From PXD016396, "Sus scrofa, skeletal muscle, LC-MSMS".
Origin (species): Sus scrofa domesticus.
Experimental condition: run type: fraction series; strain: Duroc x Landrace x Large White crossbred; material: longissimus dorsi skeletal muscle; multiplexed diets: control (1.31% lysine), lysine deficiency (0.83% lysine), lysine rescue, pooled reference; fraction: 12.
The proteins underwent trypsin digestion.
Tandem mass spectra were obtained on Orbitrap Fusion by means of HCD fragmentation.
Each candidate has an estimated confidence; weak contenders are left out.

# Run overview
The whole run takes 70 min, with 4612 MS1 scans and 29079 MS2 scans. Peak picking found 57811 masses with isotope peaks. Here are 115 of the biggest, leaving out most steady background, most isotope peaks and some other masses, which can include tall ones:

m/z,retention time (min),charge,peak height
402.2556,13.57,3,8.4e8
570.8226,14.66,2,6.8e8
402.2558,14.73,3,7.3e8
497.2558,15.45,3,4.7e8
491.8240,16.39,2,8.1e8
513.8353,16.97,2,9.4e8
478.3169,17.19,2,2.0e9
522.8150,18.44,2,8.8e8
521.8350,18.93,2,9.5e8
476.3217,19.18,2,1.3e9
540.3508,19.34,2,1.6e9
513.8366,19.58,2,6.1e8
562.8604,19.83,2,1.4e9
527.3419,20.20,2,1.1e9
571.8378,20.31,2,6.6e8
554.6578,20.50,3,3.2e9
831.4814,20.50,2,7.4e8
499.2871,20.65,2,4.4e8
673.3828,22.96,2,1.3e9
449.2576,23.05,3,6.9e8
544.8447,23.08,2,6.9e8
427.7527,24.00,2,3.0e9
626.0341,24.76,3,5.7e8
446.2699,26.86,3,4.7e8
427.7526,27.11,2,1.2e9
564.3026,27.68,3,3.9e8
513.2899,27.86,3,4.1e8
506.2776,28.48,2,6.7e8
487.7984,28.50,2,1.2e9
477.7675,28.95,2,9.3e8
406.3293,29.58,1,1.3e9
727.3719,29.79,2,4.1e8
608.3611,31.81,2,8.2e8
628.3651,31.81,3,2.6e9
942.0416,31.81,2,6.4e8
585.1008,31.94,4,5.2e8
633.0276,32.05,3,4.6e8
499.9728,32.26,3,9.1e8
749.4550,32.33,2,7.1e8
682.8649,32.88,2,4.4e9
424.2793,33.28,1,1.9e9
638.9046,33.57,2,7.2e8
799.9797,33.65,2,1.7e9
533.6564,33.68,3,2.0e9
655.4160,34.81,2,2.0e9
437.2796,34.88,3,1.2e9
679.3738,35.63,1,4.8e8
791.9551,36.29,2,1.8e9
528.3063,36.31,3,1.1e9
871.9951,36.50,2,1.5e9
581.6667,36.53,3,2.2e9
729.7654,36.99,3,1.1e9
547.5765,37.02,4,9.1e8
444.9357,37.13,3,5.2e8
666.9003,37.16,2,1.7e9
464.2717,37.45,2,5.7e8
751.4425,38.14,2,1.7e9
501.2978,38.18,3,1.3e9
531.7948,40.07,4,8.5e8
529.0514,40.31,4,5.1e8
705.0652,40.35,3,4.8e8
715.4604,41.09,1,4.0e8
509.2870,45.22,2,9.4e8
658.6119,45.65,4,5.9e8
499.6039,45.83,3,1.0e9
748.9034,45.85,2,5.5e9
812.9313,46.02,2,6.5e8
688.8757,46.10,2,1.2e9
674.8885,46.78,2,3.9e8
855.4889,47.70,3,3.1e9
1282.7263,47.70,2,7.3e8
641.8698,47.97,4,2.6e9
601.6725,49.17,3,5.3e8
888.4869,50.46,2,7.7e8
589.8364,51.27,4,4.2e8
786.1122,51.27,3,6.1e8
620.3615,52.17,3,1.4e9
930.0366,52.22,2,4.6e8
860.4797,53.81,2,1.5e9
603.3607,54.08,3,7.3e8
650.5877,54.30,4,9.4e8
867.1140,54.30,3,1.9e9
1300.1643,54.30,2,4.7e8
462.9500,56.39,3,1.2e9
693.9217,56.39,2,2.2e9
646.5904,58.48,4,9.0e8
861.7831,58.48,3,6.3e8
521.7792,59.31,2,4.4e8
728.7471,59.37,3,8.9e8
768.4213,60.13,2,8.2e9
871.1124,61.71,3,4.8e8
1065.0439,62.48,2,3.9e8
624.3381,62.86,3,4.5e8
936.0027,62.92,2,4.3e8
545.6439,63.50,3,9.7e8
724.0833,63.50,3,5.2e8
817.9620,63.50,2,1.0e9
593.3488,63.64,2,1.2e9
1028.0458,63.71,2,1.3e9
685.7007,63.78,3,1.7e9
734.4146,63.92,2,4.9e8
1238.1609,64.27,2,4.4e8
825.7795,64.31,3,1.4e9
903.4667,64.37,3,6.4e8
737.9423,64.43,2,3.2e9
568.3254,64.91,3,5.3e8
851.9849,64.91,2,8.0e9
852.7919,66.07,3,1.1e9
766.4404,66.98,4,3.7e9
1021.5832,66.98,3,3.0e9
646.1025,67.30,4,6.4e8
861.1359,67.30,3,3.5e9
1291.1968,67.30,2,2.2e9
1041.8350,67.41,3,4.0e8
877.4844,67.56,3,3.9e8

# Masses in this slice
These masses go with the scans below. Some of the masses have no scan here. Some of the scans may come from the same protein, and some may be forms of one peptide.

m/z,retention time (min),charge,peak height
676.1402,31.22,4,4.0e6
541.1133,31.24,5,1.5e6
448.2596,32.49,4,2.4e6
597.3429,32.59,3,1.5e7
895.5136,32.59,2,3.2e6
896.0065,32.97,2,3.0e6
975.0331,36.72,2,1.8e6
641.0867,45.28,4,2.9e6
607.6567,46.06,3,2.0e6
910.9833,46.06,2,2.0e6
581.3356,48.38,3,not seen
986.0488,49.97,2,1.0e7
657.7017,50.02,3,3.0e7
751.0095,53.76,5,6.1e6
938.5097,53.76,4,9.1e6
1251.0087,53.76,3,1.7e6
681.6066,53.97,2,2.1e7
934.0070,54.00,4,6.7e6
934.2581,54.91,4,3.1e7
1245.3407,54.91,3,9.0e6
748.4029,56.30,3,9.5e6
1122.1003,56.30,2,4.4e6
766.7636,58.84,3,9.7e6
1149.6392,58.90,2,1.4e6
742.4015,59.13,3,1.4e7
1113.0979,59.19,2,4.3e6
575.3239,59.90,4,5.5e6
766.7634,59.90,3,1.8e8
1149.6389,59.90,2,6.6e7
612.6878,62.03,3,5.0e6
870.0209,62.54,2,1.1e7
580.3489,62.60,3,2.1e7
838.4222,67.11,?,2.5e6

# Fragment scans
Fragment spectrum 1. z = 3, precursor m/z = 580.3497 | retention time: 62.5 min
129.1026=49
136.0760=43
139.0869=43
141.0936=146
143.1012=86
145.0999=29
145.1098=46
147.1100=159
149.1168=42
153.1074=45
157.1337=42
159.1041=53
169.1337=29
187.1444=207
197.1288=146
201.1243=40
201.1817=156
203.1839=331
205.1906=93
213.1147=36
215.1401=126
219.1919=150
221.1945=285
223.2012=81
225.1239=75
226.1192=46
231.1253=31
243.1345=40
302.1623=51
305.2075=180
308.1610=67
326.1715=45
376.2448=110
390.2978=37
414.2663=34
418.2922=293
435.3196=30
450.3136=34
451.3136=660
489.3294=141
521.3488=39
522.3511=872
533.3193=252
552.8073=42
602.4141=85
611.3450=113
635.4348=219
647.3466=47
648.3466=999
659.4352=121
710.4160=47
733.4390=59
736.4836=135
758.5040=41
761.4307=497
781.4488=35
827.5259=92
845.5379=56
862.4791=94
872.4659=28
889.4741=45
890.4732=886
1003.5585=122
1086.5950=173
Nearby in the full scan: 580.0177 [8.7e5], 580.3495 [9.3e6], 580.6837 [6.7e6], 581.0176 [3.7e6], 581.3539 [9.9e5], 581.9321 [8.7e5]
Proposed sequence: [iTRAQ8plex]-IDDLELTLAK[iTRAQ8plex] 0.99
Source protein: Myosin-1 (MYH1, Q9TV61) (or a close relative)
Fragment ions:
internal-LE-H2O: 225.1239
internal-LE: 243.1345
a1: 390.2978
b1: 418.2922
y1: 451.3136
y2: 522.3511
b2: 533.3193
y3: 635.4348
b3: 648.3466
a4: 733.4390
y4: 736.4836
b4: 761.4307
a5: 862.4791
b5-H2O: 872.4659
b5: 890.4732
b6: 1003.5585
b7-H2O: 1086.5950

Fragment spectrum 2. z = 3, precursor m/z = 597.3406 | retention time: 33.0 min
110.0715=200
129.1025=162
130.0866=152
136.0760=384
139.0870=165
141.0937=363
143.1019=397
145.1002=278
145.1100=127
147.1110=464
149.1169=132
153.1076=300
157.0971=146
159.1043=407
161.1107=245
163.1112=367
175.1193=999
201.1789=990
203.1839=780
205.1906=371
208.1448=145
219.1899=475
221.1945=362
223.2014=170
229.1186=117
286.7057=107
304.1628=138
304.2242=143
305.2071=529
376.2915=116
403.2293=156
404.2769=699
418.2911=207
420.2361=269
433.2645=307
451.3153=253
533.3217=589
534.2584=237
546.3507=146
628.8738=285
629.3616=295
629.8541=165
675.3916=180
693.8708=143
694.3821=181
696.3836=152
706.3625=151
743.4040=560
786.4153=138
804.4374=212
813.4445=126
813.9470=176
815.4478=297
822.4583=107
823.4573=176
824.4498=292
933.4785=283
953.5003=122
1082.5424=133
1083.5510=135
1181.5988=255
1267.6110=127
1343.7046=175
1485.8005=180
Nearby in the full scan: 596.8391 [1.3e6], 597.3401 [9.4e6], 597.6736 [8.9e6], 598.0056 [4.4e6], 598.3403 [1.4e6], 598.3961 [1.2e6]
Proposed sequence: [iTRAQ8plex]-VEYQK[iTRAQ8plex]MVER 0.99
Source protein: Myosin-1 (MYH1, Q9TV61) (or a close relative)
Fragment ions:
imm. Y: 136.0760
y1: 175.1193
y2: 304.1628
a1: 376.2915
y3: 403.2293
b1: 404.2769
b2: 533.3217
b5²⁺: 628.8738
y7²⁺: 629.3616
y8²⁺: 693.8708
b3: 696.3836
b4: 824.4498

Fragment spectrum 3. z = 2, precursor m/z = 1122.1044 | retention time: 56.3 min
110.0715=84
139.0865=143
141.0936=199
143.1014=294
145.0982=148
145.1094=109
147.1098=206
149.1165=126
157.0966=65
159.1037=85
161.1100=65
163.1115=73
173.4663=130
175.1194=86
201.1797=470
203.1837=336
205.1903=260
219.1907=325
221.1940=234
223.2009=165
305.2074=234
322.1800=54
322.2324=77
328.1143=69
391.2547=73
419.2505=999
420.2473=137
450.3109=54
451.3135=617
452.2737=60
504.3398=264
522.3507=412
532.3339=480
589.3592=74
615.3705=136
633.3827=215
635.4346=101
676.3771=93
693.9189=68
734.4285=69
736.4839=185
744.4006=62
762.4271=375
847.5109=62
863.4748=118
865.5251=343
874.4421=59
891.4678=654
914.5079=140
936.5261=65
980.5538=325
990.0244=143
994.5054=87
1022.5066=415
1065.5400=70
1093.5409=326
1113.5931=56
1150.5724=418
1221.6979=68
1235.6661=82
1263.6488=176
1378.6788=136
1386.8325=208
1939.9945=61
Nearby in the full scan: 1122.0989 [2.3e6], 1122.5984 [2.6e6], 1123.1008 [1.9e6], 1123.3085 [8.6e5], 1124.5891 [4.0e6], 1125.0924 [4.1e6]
Proposed sequence: [iTRAQ8plex]-NLTEEMAGLDETIAK[iTRAQ8plex] 0.99
Source protein: Myosin-1 (MYH1, Q9TV61) (or a close relative)
Fragment ions:
a1: 391.2547
b1: 419.2505
y1: 451.3135
a2: 504.3398
y2: 522.3507
b2: 532.3339
b3-H2O: 615.3705
b3: 633.3827
y3: 635.4346
a4: 734.4285
y4: 736.4839
b4: 762.4271
y5-H2O: 847.5109
a5: 863.4748
y5: 865.5251
b5-NH3: 874.4421
b5: 891.4678
y6: 980.5538
b6: 1022.5066
b7: 1093.5409
p-NH3²⁺: 1113.5931
b8: 1150.5724
y9: 1221.6979
b9: 1263.6488
b10: 1378.6788

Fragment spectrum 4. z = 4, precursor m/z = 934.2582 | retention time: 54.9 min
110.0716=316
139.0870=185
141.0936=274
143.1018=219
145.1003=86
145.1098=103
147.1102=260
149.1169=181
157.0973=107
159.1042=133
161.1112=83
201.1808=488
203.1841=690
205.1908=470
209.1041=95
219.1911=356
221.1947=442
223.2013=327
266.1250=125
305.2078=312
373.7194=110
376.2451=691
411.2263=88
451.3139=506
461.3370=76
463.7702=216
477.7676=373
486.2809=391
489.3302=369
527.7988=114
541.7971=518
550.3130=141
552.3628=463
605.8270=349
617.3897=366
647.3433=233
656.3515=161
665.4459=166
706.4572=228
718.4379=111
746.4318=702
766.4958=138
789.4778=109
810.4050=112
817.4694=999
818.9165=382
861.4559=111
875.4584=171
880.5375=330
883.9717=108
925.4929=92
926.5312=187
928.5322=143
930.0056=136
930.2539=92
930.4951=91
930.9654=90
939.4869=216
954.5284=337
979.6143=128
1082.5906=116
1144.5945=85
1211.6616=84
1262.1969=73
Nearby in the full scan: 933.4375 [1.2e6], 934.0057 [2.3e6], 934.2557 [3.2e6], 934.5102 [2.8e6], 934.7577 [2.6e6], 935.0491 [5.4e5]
Proposed sequence: [iTRAQ8plex]-ALQEAHQQTLDDLQ[Ammonia-loss]AEEDK[iTRAQ8plex]VNTLTK[iTRAQ8plex] 0.70
Source protein: Myosin-1 (MYH1, Q9TV61) (or a close relative), if the peptide is right
Fragment ions:
imm. H: 110.0716
internal-AH: 209.1041
internal-HQ: 266.1250
b1: 376.2451
y1: 451.3139
a2: 461.3370
b6²⁺: 477.7676
b2: 489.3302
b7²⁺: 541.7971
y2: 552.3628
b8²⁺: 605.8270
b3: 617.3897
b9-H2O²⁺: 647.3433
b9²⁺: 656.3515
y3: 665.4459
y7²⁺: 706.4572
a4: 718.4379
b4: 746.4318
y4: 766.4958
a5: 789.4778
b5: 817.4694
b12-H2O²⁺: 818.9165
b13-H2O²⁺: 875.4584
y5: 880.5375
a6: 926.5312
y11²⁺: 928.5322
p-NH3⁴⁺: 930.0056
p-NH3⁴⁺ isotope: 930.2539
b14-H2O²⁺: 930.9654
b6: 954.5284
y6: 979.6143
b7: 1082.5906

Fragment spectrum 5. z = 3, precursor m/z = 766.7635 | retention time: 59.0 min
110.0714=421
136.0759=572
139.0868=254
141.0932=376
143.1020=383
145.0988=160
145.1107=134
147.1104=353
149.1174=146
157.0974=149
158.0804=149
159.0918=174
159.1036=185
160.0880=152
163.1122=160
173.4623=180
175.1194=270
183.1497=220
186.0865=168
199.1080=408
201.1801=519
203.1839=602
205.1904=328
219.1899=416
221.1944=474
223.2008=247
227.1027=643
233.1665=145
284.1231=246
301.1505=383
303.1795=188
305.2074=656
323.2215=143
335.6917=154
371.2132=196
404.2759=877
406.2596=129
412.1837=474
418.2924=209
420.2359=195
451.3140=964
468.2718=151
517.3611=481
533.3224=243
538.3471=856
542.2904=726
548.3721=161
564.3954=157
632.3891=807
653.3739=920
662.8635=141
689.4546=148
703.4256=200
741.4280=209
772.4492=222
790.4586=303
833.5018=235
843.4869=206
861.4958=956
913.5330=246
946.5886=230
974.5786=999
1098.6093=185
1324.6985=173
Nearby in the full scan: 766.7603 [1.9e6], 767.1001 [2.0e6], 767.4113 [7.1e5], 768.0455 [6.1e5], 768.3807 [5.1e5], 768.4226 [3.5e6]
Proposed sequence: [iTRAQ8plex]-VLN[Deamidated]ASAIPEGQFIDSK[iTRAQ8plex] 0.99
Source protein: Myosin-1 (MYH1, Q9TV61) (or a close relative)
Fragment ions:
internal-PEG: 284.1231
b1: 404.2759
internal-PEGQ: 412.1837
y1: 451.3140
b2: 517.3611
y2: 538.3471
b3: 632.3891
y3: 653.3739
b4: 703.4256
b5-H2O: 772.4492
b5: 790.4586
a6: 833.5018
b6-H2O: 843.4869
b6: 861.4958
y5: 913.5330
a7: 946.5886
b7: 974.5786
y7: 1098.6093
y9: 1324.6985

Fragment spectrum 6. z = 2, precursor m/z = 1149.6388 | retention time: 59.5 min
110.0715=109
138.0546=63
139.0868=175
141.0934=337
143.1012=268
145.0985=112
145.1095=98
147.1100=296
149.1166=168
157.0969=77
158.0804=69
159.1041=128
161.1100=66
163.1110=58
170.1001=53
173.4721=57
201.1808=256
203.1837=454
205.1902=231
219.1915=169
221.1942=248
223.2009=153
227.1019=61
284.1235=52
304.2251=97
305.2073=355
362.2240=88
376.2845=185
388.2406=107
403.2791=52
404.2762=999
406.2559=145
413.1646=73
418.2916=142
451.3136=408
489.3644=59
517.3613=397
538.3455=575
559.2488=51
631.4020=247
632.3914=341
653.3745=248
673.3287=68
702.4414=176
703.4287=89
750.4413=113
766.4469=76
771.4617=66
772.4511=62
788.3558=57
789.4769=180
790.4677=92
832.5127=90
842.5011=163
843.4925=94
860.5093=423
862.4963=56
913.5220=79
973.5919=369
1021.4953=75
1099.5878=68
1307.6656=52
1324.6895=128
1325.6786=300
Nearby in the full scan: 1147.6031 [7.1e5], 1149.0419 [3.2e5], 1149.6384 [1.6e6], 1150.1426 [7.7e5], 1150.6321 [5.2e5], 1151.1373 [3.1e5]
Same neutral mass as scan 5, at another charge and at about the same time. A modification may sit on another residue here, which would move the fragments between the two sites. The peaks in common include scan 5's b1, b2, y1, y2, y3 and y5.
Proposed sequence: [iTRAQ8plex]-VLNASAIPEGQ[Deamidated]FIDSK[iTRAQ8plex] 0.95
Source protein: Myosin-1 (MYH1, Q9TV61) (or a close relative)
Fragment ions:
internal-PE: 227.1019
internal-PEG: 284.1235
a1: 376.2845
b1: 404.2762
internal-PEGQ[Deamidated]: 413.1646
y1: 451.3136
a2: 489.3644
b2: 517.3613
y2: 538.3455
b3: 631.4020
y3: 653.3745
b4: 702.4414
y4: 766.4469
b5-H2O: 771.4617
b5-NH3: 772.4511
b5: 789.4769
a6: 832.5127
b6-H2O: 842.5011
b6-NH3: 843.4925
b6: 860.5093
y5: 913.5220
b7: 973.5919
y7: 1099.5878
y9-H2O: 1307.6656
y9: 1325.6786

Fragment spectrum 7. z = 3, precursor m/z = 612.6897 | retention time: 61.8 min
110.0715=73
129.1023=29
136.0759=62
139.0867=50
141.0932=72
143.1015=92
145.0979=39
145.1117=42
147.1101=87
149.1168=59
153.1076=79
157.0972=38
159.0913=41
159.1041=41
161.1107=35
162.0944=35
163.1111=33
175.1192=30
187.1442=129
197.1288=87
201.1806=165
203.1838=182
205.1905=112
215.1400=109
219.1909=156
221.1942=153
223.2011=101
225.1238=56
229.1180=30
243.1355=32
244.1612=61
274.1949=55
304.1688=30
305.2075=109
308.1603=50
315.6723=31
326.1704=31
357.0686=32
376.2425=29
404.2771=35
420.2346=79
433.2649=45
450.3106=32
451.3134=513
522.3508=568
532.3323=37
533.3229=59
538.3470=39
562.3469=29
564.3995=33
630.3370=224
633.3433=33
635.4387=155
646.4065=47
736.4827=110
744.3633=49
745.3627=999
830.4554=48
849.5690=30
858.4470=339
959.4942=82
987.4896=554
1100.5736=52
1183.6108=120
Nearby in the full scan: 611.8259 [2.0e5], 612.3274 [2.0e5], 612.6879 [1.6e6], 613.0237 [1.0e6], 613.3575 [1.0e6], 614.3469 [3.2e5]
Against scan 1, the neutral mass is about 97.02 Da heavier. The peaks in common include that scan's y1, y2, y3 and y4. Moved by the same mass: scan 1's b2 to 630.3370 (b3 here), b3 to 745.3627 (b4 here), b4 to 858.4470 (b5 here), b5 to 987.4896 (b6 here), b6 to 1100.5736 (b7 here).
Proposed sequence: [iTRAQ8plex]-DID[Dehydrated]DLELTLAK[iTRAQ8plex] 0.90
Source protein: Myosin-1 (MYH1, Q9TV61) (or a close relative)
Fragment ions:
internal-LT-CO: 187.1442
internal-LT-H2O: 197.1288
internal-LT: 215.1400
internal-DL: 229.1180
b1: 420.2346
y1: 451.3134
y2: 522.3508
b2: 533.3229
b3: 630.3370
y3: 635.4387
y4: 736.4827
b4: 745.3627
a5: 830.4554
y5: 849.5690
b5: 858.4470
a6: 959.4942
b6: 987.4896
b7: 1100.5736
b8-H2O: 1183.6108

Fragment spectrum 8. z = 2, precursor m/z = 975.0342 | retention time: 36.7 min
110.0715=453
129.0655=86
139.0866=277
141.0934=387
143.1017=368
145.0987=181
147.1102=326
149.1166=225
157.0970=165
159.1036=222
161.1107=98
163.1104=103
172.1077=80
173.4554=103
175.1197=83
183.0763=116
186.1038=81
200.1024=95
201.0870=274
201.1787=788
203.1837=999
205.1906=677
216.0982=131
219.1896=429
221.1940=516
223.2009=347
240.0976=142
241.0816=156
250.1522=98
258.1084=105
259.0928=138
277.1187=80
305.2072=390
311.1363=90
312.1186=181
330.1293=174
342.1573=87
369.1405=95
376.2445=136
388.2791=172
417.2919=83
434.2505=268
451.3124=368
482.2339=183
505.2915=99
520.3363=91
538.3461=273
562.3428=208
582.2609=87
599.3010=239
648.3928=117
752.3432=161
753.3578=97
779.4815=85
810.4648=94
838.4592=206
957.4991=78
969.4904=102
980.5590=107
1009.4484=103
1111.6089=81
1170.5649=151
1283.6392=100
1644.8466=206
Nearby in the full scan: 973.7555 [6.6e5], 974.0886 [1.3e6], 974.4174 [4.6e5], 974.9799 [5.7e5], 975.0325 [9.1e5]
Proposed sequence: K[iTRAQ8plex]EFEMSNLQSK[iTRAQ8plex] 0.60; or [iTRAQ8plex]-KEFEMSNLQSK[iTRAQ8plex] 0.25
Too few site-determining ions to place the modification firmly.
Source protein: Myosin-1 (MYH1, Q9TV61) (or a close relative)
Fragment ions, assuming the first:
tag ion: 305.2072
y1: 451.3124
y2-H2O: 520.3363
y2: 538.3461
b2: 562.3428
y3-H2O: 648.3928
y4: 779.4815
b4: 838.4592
b5: 969.4904
y6: 980.5590
y7: 1111.6089
b7: 1170.5649
b8: 1283.6392

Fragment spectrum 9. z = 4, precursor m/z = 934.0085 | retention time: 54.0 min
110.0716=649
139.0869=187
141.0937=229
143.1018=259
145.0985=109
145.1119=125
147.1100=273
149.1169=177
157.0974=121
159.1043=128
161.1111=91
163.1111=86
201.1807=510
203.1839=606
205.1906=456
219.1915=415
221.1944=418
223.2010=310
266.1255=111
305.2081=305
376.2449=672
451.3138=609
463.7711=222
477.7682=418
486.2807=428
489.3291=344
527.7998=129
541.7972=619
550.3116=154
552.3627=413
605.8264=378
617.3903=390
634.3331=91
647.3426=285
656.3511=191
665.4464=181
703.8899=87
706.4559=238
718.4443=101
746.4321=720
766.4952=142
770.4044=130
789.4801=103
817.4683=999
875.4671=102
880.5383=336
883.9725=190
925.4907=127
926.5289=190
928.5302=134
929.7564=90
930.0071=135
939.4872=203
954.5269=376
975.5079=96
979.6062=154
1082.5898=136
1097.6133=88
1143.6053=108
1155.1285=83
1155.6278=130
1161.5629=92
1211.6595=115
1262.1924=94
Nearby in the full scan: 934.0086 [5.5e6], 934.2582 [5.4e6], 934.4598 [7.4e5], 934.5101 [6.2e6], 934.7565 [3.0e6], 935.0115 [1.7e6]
Proposed sequence: [iTRAQ8plex]-ALQEAHQQTLDD[Dehydrated]LQAEEDK[iTRAQ8plex]VNTLTK[iTRAQ8plex] 0.80
Source protein: Myosin-1 (MYH1, Q9TV61) (or a close relative), if the peptide is right
Fragment ions:
imm. H: 110.0716
internal-HQ: 266.1255
b1: 376.2449
y1: 451.3138
b6²⁺: 477.7682
b2: 489.3291
b7²⁺: 541.7972
y2: 552.3627
b8²⁺: 605.8264
b3: 617.3903
b9-H2O²⁺: 647.3426
b9²⁺: 656.3511
y3: 665.4464
b10-H2O²⁺: 703.8899
y7²⁺: 706.4559
b4: 746.4321
y4: 766.4952
b11²⁺: 770.4044
a5: 789.4801
b5: 817.4683
b13²⁺: 875.4671
y5: 880.5383
a6: 926.5289
y11²⁺: 928.5302
p-NH3⁴⁺: 929.7564
p-NH3⁴⁺ isotope: 930.0071
b14²⁺: 939.4872
b6: 954.5269
y6: 979.6062
b7: 1082.5898
y14²⁺: 1097.6133
y15²⁺: 1155.1285
y15²⁺ isotope: 1155.6278
b18²⁺: 1161.5629
y16²⁺: 1211.6595
y17²⁺: 1262.1924

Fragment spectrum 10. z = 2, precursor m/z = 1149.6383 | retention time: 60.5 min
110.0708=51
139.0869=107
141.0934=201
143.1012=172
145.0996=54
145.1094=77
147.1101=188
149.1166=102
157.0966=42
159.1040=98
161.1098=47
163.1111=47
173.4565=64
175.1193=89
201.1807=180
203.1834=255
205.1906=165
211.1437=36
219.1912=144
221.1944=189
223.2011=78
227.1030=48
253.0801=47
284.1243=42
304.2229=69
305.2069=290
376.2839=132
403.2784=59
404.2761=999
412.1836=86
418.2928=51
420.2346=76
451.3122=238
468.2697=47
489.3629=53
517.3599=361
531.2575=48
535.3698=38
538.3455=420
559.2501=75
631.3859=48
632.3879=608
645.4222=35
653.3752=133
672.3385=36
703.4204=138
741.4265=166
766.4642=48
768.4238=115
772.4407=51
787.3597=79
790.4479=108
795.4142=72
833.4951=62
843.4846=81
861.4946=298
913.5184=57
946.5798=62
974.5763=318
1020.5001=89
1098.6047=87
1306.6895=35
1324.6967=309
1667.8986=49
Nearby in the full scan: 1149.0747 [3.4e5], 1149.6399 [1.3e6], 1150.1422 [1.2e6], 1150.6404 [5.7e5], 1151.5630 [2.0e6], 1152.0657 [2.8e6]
The same precursor as scan 6. A modification may sit on another residue here, which would move the fragments between the two sites. The peaks in common include scan 6's b1, b2, y1, y2, y3, y4 and y5.
Proposed sequence: [iTRAQ8plex]-VLN[Deamidated]ASAIPEGQFIDSK[iTRAQ8plex] 0.99
Source protein: Myosin-1 (MYH1, Q9TV61) (or a close relative)
Fragment ions:
internal-IP: 211.1437
internal-PE: 227.1030
internal-PEG: 284.1243
a1: 376.2839
b1: 404.2761
y1: 451.3122
a2: 489.3629
b2: 517.3599
y2: 538.3455
internal-PEGQF: 559.2501
b3: 632.3879
y3: 653.3752
b4: 703.4204
y4: 766.4642
b5-H2O: 772.4407
b5: 790.4479
a6: 833.4951
b6-H2O: 843.4846
b6: 861.4946
y5: 913.5184
a7: 946.5798
b7: 974.5763
y7: 1098.6047
y9-H2O: 1306.6895
y9: 1324.6967

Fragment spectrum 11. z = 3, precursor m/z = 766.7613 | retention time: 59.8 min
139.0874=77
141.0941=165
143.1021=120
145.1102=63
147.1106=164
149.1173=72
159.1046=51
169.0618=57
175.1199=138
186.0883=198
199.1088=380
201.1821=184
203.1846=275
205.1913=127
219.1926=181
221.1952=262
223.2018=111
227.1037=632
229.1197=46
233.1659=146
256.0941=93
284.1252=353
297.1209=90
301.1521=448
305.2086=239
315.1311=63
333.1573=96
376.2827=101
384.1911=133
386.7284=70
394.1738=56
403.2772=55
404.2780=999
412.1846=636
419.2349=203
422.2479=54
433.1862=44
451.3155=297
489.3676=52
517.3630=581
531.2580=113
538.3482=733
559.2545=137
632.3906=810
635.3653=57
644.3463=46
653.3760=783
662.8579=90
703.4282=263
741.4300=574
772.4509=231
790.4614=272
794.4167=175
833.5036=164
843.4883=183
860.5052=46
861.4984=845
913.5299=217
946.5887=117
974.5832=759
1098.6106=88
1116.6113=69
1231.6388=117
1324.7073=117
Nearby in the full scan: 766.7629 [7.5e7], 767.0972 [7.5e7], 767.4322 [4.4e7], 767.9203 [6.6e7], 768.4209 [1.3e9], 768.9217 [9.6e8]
Same neutral mass as scan 10, at another charge. The peaks in common include scan 10's b6, b7, y1, y2, y3, y5, y7 and y9.
Proposed sequence: [iTRAQ8plex]-VLN[Deamidated]ASAIPEGQFIDSK[iTRAQ8plex] 0.99
Source protein: Myosin-1 (MYH1, Q9TV61) (or a close relative)
Fragment ions:
internal-GQ: 186.0883
internal-PE-CO: 199.1088
internal-PE: 227.1037
internal-LN[Deamidated]: 229.1197
internal-PEG: 284.1252
internal-EGQ-H2O: 297.1209
internal-EGQ: 315.1311
internal-GQF: 333.1573
a1: 376.2827
b1: 404.2780
internal-PEGQ: 412.1846
y1: 451.3155
a2: 489.3676
b2: 517.3630
y2: 538.3482
internal-PEGQF: 559.2545
b3: 632.3906
y3-H2O: 635.3653
y3: 653.3760
y9²⁺: 662.8579
b4: 703.4282
b5-H2O: 772.4509
b5: 790.4614
a6: 833.5036
b6-H2O: 843.4883
b6: 861.4984
y5: 913.5299
a7: 946.5887
b7: 974.5832
y7: 1098.6106
y9: 1324.7073

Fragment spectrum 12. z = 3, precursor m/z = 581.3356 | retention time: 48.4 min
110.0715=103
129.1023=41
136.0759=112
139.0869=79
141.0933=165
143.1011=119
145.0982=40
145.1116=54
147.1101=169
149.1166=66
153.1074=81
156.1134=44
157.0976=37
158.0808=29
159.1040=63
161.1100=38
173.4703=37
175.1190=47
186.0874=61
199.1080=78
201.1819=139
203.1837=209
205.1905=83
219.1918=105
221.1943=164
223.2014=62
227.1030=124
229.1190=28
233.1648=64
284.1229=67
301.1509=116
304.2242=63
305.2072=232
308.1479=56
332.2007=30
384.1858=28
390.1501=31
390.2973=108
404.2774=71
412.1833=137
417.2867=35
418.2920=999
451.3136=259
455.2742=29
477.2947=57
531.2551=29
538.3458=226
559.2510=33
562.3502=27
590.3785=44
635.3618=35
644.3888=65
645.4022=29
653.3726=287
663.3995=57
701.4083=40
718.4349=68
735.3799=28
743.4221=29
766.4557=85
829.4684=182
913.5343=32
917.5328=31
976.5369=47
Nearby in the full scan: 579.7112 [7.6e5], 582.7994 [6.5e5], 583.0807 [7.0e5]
Against scan 10, this peptide measures about 556.28 Da lighter. Recurring here: scan 10's y1, y2, y3, y4 and y5. Moved by the same mass: that scan's b7 to 418.2920 (b1 here).
Proposed sequence: [iTRAQ8plex]-IPEGQFIDSK[iTRAQ8plex] 0.99
Source protein: Myosin-1 (MYH1, Q9TV61) (or a close relative)
Fragment ions:
internal-PEG: 284.1229
a1: 390.2973
b1: 418.2920
y1: 451.3136
y2: 538.3458
internal-PEGQF: 559.2510
y3-H2O: 635.3618
b3: 644.3888
y3: 653.3726
b4: 701.4083
y4: 766.4557
b5: 829.4684
y5: 913.5343
b6: 976.5369

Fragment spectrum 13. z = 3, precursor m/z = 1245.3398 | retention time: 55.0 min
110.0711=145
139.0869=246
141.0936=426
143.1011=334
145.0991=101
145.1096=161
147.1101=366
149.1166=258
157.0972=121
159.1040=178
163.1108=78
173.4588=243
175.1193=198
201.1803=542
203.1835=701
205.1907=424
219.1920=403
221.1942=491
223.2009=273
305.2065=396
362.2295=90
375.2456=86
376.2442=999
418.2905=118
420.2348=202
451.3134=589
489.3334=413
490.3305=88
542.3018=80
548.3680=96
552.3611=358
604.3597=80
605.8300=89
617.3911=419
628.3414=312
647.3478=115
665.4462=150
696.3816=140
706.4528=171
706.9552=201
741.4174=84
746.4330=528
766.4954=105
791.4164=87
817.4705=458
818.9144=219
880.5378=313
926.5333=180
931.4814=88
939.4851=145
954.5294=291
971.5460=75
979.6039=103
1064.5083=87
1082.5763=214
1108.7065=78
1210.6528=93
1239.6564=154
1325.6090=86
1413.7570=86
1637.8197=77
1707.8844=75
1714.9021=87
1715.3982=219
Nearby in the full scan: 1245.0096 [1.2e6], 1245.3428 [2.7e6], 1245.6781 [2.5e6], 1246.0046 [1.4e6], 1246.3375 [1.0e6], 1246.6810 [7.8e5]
Proposed sequence: [iTRAQ8plex]-ALQEAHQQTLDDLQ[Ammonia-loss]AEEDK[iTRAQ8plex]VNTLTK[iTRAQ8plex] 0.55; or [iTRAQ8plex]-ALQEAHQQ[Ammonia-loss]TLDDLQAEEDK[iTRAQ8plex]VNTLTK[iTRAQ8plex] 0.10
Too few site-determining ions to place the modification firmly.
Source protein: Myosin-1 (MYH1, Q9TV61) (or a close relative), if the peptide is right
Fragment ions, assuming the first:
imm. H: 110.0711
b1: 376.2442
y1: 451.3134
b2: 489.3334
y2: 552.3611
b8²⁺: 605.8300
b3: 617.3911
b9-H2O²⁺: 647.3478
y3: 665.4462
y7²⁺: 706.4528
y7²⁺ isotope: 706.9552
b4: 746.4330
y4: 766.4954
b5: 817.4705
b12-H2O²⁺: 818.9144
y5: 880.5378
a6: 926.5333
b6: 954.5294
y6: 979.6039
b7: 1082.5763
b8: 1210.6528
p-NH3³⁺: 1239.6564
b12-NH3: 1637.8197

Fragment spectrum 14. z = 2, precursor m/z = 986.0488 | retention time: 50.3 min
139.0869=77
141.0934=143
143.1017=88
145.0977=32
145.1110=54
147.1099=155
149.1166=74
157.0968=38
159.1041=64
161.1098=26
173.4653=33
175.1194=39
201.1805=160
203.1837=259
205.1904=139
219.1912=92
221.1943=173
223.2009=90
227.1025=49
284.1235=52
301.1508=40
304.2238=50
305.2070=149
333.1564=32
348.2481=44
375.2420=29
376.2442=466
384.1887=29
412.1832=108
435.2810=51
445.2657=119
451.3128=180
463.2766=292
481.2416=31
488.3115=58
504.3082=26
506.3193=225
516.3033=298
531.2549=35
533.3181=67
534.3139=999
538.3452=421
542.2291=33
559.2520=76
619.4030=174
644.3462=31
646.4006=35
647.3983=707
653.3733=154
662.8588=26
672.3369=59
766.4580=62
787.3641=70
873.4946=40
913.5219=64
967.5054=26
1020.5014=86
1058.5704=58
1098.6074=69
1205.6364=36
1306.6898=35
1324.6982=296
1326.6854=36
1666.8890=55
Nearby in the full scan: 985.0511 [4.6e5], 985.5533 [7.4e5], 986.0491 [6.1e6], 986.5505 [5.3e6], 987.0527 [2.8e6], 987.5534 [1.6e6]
Relative to scan 12, this peptide measures about 229.10 Da heavier. Shared peaks include scan 12's y1, y2, y3, y4 and y5. Shifted by that mass: scan 12's b1 to 647.3983 (b4 here), b3 to 873.4946 (b6 here), b5 to 1058.5704 (b8 here), b6 to 1205.6364 (b9 here).
Proposed sequence: [iTRAQ8plex]-ASAIPEGQFIDSK[iTRAQ8plex] 0.99
Source protein: Myosin-1 (MYH1, Q9TV61) (or a close relative)
Fragment ions:
internal-PE: 227.1025
internal-PEG: 284.1235
a1: 348.2481
b1: 376.2442
a2: 435.2810
b2-H2O: 445.2657
y1: 451.3128
b2: 463.2766
a3: 506.3193
b3-H2O: 516.3033
b3: 534.3139
y2: 538.3452
a4: 619.4030
b4: 647.3983
y3: 653.3733
y9²⁺: 662.8588
y4: 766.4580
b6: 873.4946
y5: 913.5219
b8: 1058.5704
y7: 1098.6074
b9: 1205.6364
y9-H2O: 1306.6898
y9: 1324.6982

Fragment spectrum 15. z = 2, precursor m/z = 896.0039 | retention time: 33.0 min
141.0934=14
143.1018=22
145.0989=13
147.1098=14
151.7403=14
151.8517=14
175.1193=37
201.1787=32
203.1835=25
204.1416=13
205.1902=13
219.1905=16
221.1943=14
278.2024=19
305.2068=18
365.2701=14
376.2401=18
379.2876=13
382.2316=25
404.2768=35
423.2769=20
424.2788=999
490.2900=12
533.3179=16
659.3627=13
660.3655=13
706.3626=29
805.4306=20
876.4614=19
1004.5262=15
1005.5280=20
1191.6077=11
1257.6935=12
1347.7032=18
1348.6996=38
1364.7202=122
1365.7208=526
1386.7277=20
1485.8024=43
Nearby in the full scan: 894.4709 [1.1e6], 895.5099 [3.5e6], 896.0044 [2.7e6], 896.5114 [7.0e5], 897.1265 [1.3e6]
Proposed sequence: [iTRAQ8plex]-VEYQK[iTRAQ8plex]MVER with an M+1 precursor 0.40
Source protein: Myosin-1 (MYH1, Q9TV61) (or a close relative), if the peptide is right
Fragment ions:
y1: 175.1193
b1: 404.2768
b2: 533.3179
y7: 1257.6935
y8: 1386.7277

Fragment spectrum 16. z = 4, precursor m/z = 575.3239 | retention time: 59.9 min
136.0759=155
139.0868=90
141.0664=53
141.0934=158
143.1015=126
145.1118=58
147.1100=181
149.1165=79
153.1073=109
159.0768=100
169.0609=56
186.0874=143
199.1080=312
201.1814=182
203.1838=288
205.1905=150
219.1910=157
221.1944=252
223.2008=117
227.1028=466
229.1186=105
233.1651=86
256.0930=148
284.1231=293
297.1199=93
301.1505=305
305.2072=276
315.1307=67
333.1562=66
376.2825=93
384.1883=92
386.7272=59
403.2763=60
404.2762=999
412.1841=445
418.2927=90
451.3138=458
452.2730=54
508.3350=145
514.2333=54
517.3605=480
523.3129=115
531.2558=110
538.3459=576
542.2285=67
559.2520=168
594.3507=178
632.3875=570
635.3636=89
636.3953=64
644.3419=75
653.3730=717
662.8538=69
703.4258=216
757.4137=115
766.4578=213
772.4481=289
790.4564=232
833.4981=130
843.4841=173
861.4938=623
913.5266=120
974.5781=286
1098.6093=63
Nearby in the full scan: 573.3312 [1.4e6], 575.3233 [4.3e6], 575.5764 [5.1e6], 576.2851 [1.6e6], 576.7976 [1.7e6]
The same neutral mass as scan 5, at another charge. Recurring here: that scan's b5, b6, b7, y1, y2, y3, y5 and y7.
Proposed sequence: [iTRAQ8plex]-VLN[Deamidated]ASAIPEGQFIDSK[iTRAQ8plex] 0.99
Source protein: Myosin-1 (MYH1, Q9TV61) (or a close relative)
Fragment ions:
internal-AS-H2O: 141.0664
internal-AS: 159.0768
internal-GQ: 186.0874
internal-PE-CO: 199.1080
internal-PE: 227.1028
internal-LN[Deamidated]: 229.1186
internal-PEG: 284.1231
internal-EGQ-H2O: 297.1199
internal-EGQ: 315.1307
internal-GQF: 333.1562
a1: 376.2825
b1: 404.2762
y1: 451.3138
b2: 517.3605
y2: 538.3459
internal-PEGQF: 559.2520
b3: 632.3875
y3-H2O: 635.3636
y3: 653.3730
y9²⁺: 662.8538
b4: 703.4258
y4: 766.4578
b5-H2O: 772.4481
b5: 790.4564
a6: 833.4981
b6-H2O: 843.4841
b6: 861.4938
y5: 913.5266
b7: 974.5781
y7: 1098.6093

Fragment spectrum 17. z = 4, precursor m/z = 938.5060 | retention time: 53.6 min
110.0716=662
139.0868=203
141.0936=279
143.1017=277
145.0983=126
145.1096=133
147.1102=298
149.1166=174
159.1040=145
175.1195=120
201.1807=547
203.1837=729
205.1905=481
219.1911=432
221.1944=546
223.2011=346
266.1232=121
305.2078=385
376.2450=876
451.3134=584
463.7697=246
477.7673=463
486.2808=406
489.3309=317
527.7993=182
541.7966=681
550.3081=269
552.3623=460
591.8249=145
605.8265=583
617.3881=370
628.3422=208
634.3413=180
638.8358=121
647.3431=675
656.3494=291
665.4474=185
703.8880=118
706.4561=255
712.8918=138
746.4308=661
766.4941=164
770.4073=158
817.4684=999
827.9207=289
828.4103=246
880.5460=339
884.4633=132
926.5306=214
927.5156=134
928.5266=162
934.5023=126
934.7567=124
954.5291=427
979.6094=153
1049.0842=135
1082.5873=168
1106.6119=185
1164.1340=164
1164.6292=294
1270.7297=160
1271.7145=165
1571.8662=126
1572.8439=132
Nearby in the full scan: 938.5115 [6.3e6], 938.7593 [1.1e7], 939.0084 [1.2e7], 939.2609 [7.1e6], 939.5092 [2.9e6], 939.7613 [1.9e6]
Proposed sequence: [iTRAQ8plex]-ALQEAHQQTLDDLQAEEDK[iTRAQ8plex]VNTLTK[iTRAQ8plex] 0.99
Source protein: Myosin-1 (MYH1, Q9TV61) (or a close relative)
Fragment ions:
imm. H: 110.0716
internal-HQ: 266.1232
b1: 376.2450
y1: 451.3134
b6²⁺: 477.7673
b2: 489.3309
b7²⁺: 541.7966
y2: 552.3623
b8²⁺: 605.8265
b3: 617.3881
b9-H2O²⁺: 647.3431
b9²⁺: 656.3494
y3: 665.4474
b10-H2O²⁺: 703.8880
y7²⁺: 706.4561
b10²⁺: 712.8918
b4: 746.4308
y4: 766.4941
b11²⁺: 770.4073
b5: 817.4684
b12²⁺: 827.9207
y5: 880.5460
b13²⁺: 884.4633
a6: 926.5306
y11²⁺: 928.5266
b6: 954.5291
y6: 979.6094
b7: 1082.5873
y14²⁺: 1106.6119
y15²⁺: 1164.1340
y15²⁺ isotope: 1164.6292

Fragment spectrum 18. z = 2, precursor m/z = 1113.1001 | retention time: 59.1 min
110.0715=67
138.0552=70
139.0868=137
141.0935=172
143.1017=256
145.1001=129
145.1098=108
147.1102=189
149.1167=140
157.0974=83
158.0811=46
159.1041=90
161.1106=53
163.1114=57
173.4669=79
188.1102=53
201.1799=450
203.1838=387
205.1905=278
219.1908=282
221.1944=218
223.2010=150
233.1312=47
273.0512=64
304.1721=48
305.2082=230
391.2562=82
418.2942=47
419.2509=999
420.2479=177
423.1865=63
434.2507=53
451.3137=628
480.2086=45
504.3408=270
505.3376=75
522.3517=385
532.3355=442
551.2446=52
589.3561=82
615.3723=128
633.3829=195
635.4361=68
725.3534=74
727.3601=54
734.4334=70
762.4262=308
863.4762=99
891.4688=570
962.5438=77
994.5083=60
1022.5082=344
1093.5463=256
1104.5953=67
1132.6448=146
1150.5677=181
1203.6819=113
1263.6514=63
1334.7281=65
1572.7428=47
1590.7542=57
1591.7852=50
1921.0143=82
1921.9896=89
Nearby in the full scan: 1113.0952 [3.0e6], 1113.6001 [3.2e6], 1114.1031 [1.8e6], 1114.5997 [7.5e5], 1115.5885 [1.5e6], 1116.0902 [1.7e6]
Proposed sequence: [iTRAQ8plex]-NLTEEMAGLD[Dehydrated]ETIAK[iTRAQ8plex] 0.40; or [iTRAQ8plex]-NLTEEMAGLDE[Dehydrated]TIAK[iTRAQ8plex] 0.35; or [iTRAQ8plex]-NLTEEMAGLDET[Dehydrated]IAK[iTRAQ8plex] 0.10
Too few site-determining ions to place the modification firmly.
Source protein: Myosin-1 (MYH1, Q9TV61) (or a close relative)
Fragment ions, assuming the first:
a1: 391.2562
b1: 419.2509
y1: 451.3137
a2: 504.3408
y2: 522.3517
b2: 532.3355
b3-H2O: 615.3723
b3: 633.3829
y3: 635.4361
a4: 734.4334
b4: 762.4262
a5: 863.4762
b5: 891.4688
y6: 962.5438
a6: 994.5083
b6: 1022.5082
b7: 1093.5463
y8: 1132.6448
b8: 1150.5677
y9: 1203.6819
b9: 1263.6514
y10: 1334.7281
b12-H2O: 1572.7428
b12: 1590.7542

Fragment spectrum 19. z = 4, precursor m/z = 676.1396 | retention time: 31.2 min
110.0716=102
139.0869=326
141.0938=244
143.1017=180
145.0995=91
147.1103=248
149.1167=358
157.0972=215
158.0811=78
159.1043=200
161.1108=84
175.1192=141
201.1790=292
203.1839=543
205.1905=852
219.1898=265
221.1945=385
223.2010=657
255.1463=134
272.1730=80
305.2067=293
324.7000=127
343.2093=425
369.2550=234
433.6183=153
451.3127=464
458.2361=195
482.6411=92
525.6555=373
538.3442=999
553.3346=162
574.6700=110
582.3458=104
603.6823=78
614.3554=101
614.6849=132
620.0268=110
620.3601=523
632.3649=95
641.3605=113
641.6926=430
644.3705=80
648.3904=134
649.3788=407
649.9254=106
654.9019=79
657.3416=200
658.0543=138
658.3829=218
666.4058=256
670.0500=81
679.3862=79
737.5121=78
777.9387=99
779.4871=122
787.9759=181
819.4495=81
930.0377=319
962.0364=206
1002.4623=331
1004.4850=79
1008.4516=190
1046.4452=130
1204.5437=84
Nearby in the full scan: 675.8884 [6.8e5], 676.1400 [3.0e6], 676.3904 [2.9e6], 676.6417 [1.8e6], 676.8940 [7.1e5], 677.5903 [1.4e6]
Proposed sequence: [iTRAQ8plex]-K[iTRAQ8plex]K[iTRAQ8plex]EFEM[Oxidation]SNLQSK[iTRAQ8plex] 0.99
Source protein: Myosin-1 (MYH1, Q9TV61) (or a close relative)
Fragment ions:
y3-H2O²⁺: 324.7000
b1²⁺: 369.2550
b3³⁺: 433.6183
y1: 451.3127
b4³⁺: 482.6411
b5³⁺: 525.6555
y2: 538.3442
b6³⁺: 574.6700
b7³⁺: 603.6823
b8³⁺: 641.6926
y3-H2O: 648.3904
y3-NH3: 649.3788
b3²⁺: 649.9254
y3: 666.4058
b9³⁺: 679.3862
b1: 737.5121
y4: 779.4871
b5²⁺: 787.9759
b8²⁺: 962.0364

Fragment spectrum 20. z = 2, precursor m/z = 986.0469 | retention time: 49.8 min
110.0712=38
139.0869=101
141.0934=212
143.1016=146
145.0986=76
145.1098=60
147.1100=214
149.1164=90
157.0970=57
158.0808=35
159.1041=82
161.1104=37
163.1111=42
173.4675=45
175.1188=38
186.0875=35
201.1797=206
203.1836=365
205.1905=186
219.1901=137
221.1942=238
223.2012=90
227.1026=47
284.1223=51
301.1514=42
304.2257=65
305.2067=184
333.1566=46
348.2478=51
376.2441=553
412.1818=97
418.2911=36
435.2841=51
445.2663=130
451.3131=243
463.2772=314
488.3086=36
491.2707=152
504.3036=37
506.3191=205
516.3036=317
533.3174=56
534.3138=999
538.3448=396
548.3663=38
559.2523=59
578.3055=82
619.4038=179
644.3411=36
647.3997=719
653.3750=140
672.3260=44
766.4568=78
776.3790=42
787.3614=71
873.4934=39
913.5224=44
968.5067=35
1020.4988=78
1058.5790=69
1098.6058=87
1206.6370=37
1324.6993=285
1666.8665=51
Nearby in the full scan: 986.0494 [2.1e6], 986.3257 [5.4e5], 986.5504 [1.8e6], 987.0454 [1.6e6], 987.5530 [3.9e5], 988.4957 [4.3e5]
Same precursor as scan 14 and at about the same time. The peaks in common include that scan's b8, y1, y2, y3, y4, y5, y7 and y9.
Proposed sequence: [iTRAQ8plex]-ASAIPEGQFIDSK[iTRAQ8plex] 0.99
Source protein: Myosin-1 (MYH1, Q9TV61) (or a close relative)
Fragment ions:
internal-GQ: 186.0875
internal-PE: 227.1026
internal-PEG: 284.1223
internal-GQF: 333.1566
a1: 348.2478
b1: 376.2441
internal-PEGQ: 412.1818
a2: 435.2841
b2-H2O: 445.2663
y1: 451.3131
b2: 463.2772
a3: 506.3191
b3-H2O: 516.3036
b3: 534.3138
y2: 538.3448
a4: 619.4038
b4: 647.3997
y3: 653.3750
y4: 766.4568
b6: 873.4934
y5: 913.5224
b8: 1058.5790
y7: 1098.6058
y9: 1324.6993

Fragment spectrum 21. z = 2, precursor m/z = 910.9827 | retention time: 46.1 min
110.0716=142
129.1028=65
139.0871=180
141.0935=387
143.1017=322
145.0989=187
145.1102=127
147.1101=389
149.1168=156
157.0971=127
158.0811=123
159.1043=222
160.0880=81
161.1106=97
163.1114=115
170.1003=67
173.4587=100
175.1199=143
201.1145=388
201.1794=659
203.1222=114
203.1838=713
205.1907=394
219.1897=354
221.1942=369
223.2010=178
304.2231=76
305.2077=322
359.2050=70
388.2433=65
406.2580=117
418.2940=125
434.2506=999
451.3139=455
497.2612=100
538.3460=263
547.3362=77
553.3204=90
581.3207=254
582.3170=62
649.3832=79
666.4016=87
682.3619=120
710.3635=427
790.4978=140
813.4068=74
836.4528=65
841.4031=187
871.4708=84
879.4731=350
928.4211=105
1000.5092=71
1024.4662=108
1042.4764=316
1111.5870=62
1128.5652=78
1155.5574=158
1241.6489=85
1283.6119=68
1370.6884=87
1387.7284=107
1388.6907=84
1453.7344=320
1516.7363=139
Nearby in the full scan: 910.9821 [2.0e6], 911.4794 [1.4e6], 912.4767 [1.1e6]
Against scan 19, this peptide measures about 880.58 Da lighter. Shared peaks include that scan's y1, y2 and y3.
Proposed sequence: [iTRAQ8plex]-EFEMSNLQSK[iTRAQ8plex] 0.99
Source protein: Myosin-1 (MYH1, Q9TV61) (or a close relative)
Fragment ions:
tag ion: 305.2077
a1: 406.2580
b1: 434.2506
y1: 451.3139
y2: 538.3460
a2: 553.3204
b2: 581.3207
y3-NH3: 649.3832
y3: 666.4016
a3: 682.3619
b3: 710.3635
a4: 813.4068
b4: 841.4031
b5: 928.4211
b6-H2O: 1024.4662
b6: 1042.4764
y7: 1111.5870
b7: 1155.5574
b8: 1283.6119
y9-NH3: 1370.6884
y9: 1387.7284

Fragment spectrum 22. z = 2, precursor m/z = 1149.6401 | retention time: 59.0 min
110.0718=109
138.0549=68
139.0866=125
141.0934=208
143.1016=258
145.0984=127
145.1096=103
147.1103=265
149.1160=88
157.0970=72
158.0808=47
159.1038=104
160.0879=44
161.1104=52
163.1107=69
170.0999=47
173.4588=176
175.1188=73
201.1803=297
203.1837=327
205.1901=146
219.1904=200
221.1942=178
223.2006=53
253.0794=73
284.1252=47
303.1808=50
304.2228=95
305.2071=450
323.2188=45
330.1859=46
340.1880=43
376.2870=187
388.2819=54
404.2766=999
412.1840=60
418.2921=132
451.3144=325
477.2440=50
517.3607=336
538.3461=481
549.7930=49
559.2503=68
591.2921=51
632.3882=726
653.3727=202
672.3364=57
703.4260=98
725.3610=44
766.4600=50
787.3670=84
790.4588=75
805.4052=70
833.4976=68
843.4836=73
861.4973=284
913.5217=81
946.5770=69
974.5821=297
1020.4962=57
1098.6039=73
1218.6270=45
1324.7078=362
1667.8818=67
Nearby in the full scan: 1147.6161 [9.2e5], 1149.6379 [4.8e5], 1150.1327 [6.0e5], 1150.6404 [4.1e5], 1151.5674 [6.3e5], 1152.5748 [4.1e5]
Same neutral mass as scan 16, at another charge. Recurring here: that scan's b6, b7, y1, y2, y3, y4, y5 and y7.
Proposed sequence: [iTRAQ8plex]-VLN[Deamidated]ASAIPEGQFIDSK[iTRAQ8plex] 0.99
Source protein: Myosin-1 (MYH1, Q9TV61) (or a close relative)
Fragment ions:
internal-PEG: 284.1252
a1: 376.2870
b1: 404.2766
y1: 451.3144
b2: 517.3607
y2: 538.3461
internal-PEGQF: 559.2503
b3: 632.3882
y3: 653.3727
internal-PEGQFI: 672.3364
b4: 703.4260
y4: 766.4600
b5: 790.4588
a6: 833.4976
b6-H2O: 843.4836
b6: 861.4973
y5: 913.5217
a7: 946.5770
b7: 974.5821
y7: 1098.6039
y9: 1324.7078

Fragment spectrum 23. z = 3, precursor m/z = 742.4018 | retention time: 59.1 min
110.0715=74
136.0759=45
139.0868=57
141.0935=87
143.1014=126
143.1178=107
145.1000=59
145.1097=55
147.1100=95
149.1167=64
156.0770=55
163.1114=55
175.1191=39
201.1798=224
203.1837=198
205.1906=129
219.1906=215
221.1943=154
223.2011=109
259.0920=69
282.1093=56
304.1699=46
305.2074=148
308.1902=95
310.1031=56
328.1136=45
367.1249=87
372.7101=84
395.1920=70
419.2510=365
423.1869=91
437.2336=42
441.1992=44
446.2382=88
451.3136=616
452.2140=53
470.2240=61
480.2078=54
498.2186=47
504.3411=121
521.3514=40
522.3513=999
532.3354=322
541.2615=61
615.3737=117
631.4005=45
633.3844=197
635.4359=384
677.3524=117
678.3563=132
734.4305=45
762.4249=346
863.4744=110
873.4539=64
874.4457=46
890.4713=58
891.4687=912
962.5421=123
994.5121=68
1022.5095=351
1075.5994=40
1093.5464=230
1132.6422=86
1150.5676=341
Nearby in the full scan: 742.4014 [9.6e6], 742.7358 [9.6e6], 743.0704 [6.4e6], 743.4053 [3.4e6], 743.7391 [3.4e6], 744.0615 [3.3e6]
Proposed sequence: [iTRAQ8plex]-NLTEEMAGLD[Dehydrated]ETIAK[iTRAQ8plex] 0.40; or [iTRAQ8plex]-NLTEEMAGLDE[Dehydrated]TIAK[iTRAQ8plex] 0.35; or [iTRAQ8plex]-NLTEEMAGLDET[Dehydrated]IAK[iTRAQ8plex] 0.10
Too few site-determining ions to place the modification firmly.
Source protein: Myosin-1 (MYH1, Q9TV61) (or a close relative)
Fragment ions, assuming the first:
internal-EE: 259.0920
internal-D[Dehydrated]ET-H2O: 310.1031
internal-D[Dehydrated]ET: 328.1136
b1: 419.2510
internal-LD[Dehydrated]ET: 441.1992
y1: 451.3136
a2: 504.3411
y2: 522.3513
b2: 532.3354
b3-H2O: 615.3737
b3: 633.3844
y3: 635.4359
a4: 734.4305
b4: 762.4249
a5: 863.4744
b5-H2O: 873.4539
b5-NH3: 874.4457
b5: 891.4687
y6: 962.5421
a6: 994.5121
b6: 1022.5095
b7: 1093.5464
y8: 1132.6422
b8: 1150.5676

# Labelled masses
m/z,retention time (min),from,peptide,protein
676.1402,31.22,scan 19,[iTRAQ8plex]-K[iTRAQ8plex]K[iTRAQ8plex]EFEM[Oxidation]SNLQSK[iTRAQ8plex],MYH1 (or a close relative)
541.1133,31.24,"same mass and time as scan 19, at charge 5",[iTRAQ8plex]-K[iTRAQ8plex]K[iTRAQ8plex]EFEM[Oxidation]SNLQSK[iTRAQ8plex],MYH1 (or a close relative)
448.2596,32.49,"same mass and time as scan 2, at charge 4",[iTRAQ8plex]-VEYQK[iTRAQ8plex]MVER,MYH1 (or a close relative)
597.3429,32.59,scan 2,[iTRAQ8plex]-VEYQK[iTRAQ8plex]MVER,MYH1 (or a close relative)
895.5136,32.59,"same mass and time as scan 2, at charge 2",[iTRAQ8plex]-VEYQK[iTRAQ8plex]MVER,MYH1 (or a close relative)
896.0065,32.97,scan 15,[iTRAQ8plex]-VEYQK[iTRAQ8plex]MVER with an M+1 precursor (only a guess),"MYH1 (or a close relative), if the peptide is right"
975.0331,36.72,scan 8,K[iTRAQ8plex]EFEMSNLQSK[iTRAQ8plex] (site uncertain),MYH1 (or a close relative)
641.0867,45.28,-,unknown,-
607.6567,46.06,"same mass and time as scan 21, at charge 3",[iTRAQ8plex]-EFEMSNLQSK[iTRAQ8plex],MYH1 (or a close relative)
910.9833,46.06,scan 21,[iTRAQ8plex]-EFEMSNLQSK[iTRAQ8plex],MYH1 (or a close relative)
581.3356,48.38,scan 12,[iTRAQ8plex]-IPEGQFIDSK[iTRAQ8plex],MYH1 (or a close relative)
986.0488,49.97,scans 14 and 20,[iTRAQ8plex]-ASAIPEGQFIDSK[iTRAQ8plex],MYH1 (or a close relative)
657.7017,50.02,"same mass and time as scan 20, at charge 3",[iTRAQ8plex]-ASAIPEGQFIDSK[iTRAQ8plex],MYH1 (or a close relative)
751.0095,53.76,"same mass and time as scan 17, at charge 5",[iTRAQ8plex]-ALQEAHQQTLDDLQAEEDK[iTRAQ8plex]VNTLTK[iTRAQ8plex],MYH1 (or a close relative)
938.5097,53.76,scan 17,[iTRAQ8plex]-ALQEAHQQTLDDLQAEEDK[iTRAQ8plex]VNTLTK[iTRAQ8plex],MYH1 (or a close relative)
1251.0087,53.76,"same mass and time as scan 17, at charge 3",[iTRAQ8plex]-ALQEAHQQTLDDLQAEEDK[iTRAQ8plex]VNTLTK[iTRAQ8plex],MYH1 (or a close relative)
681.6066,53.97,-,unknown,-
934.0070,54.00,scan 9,[iTRAQ8plex]-ALQEAHQQTLDD[Dehydrated]LQAEEDK[iTRAQ8plex]VNTLTK[iTRAQ8plex] (uncertain),"MYH1 (or a close relative), if the peptide is right"
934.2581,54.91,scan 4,[iTRAQ8plex]-ALQEAHQQTLDDLQ[Ammonia-loss]AEEDK[iTRAQ8plex]VNTLTK[iTRAQ8plex] (uncertain),"MYH1 (or a close relative), if the peptide is right"
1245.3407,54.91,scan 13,[iTRAQ8plex]-ALQEAHQQTLDDLQ[Ammonia-loss]AEEDK[iTRAQ8plex]VNTLTK[iTRAQ8plex] (uncertain),"MYH1 (or a close relative), if the peptide is right"
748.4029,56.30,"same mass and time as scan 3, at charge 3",[iTRAQ8plex]-NLTEEMAGLDETIAK[iTRAQ8plex],MYH1 (or a close relative)
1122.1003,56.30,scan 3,[iTRAQ8plex]-NLTEEMAGLDETIAK[iTRAQ8plex],MYH1 (or a close relative)
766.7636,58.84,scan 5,[iTRAQ8plex]-VLN[Deamidated]ASAIPEGQFIDSK[iTRAQ8plex],MYH1 (or a close relative)
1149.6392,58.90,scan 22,[iTRAQ8plex]-VLN[Deamidated]ASAIPEGQFIDSK[iTRAQ8plex],MYH1 (or a close relative)
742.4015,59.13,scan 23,[iTRAQ8plex]-NLTEEMAGLD[Dehydrated]ETIAK[iTRAQ8plex] (site uncertain),MYH1 (or a close relative)
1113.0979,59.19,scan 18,[iTRAQ8plex]-NLTEEMAGLD[Dehydrated]ETIAK[iTRAQ8plex] (site uncertain),MYH1 (or a close relative)
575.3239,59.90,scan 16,[iTRAQ8plex]-VLN[Deamidated]ASAIPEGQFIDSK[iTRAQ8plex],MYH1 (or a close relative)
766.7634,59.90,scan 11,[iTRAQ8plex]-VLN[Deamidated]ASAIPEGQFIDSK[iTRAQ8plex],MYH1 (or a close relative)
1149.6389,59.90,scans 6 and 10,[iTRAQ8plex]-VLN[Deamidated]ASAIPEGQFIDSK[iTRAQ8plex],MYH1 (or a close relative)
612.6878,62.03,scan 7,[iTRAQ8plex]-DID[Dehydrated]DLELTLAK[iTRAQ8plex],MYH1 (or a close relative)
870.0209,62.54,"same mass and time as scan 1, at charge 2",[iTRAQ8plex]-IDDLELTLAK[iTRAQ8plex],MYH1 (or a close relative)
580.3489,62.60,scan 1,[iTRAQ8plex]-IDDLELTLAK[iTRAQ8plex],MYH1 (or a close relative)
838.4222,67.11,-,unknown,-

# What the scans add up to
- Scans 1, 2, 3, 5, 6, 7, 8, 10, 11, 12, 14, 16, 17, 18, 19, 20, 21, 22 and 23: 11 peptides of Myosin-1 (MYH1, Q9TV61). These scans cover residues 728-743, 803-811, 957-967, 981-995, 1002-1026 and 1086-1097 of its 1939 residues. Each could also come from a close relative. Scans 4, 9, 13 and 15 may belong here too.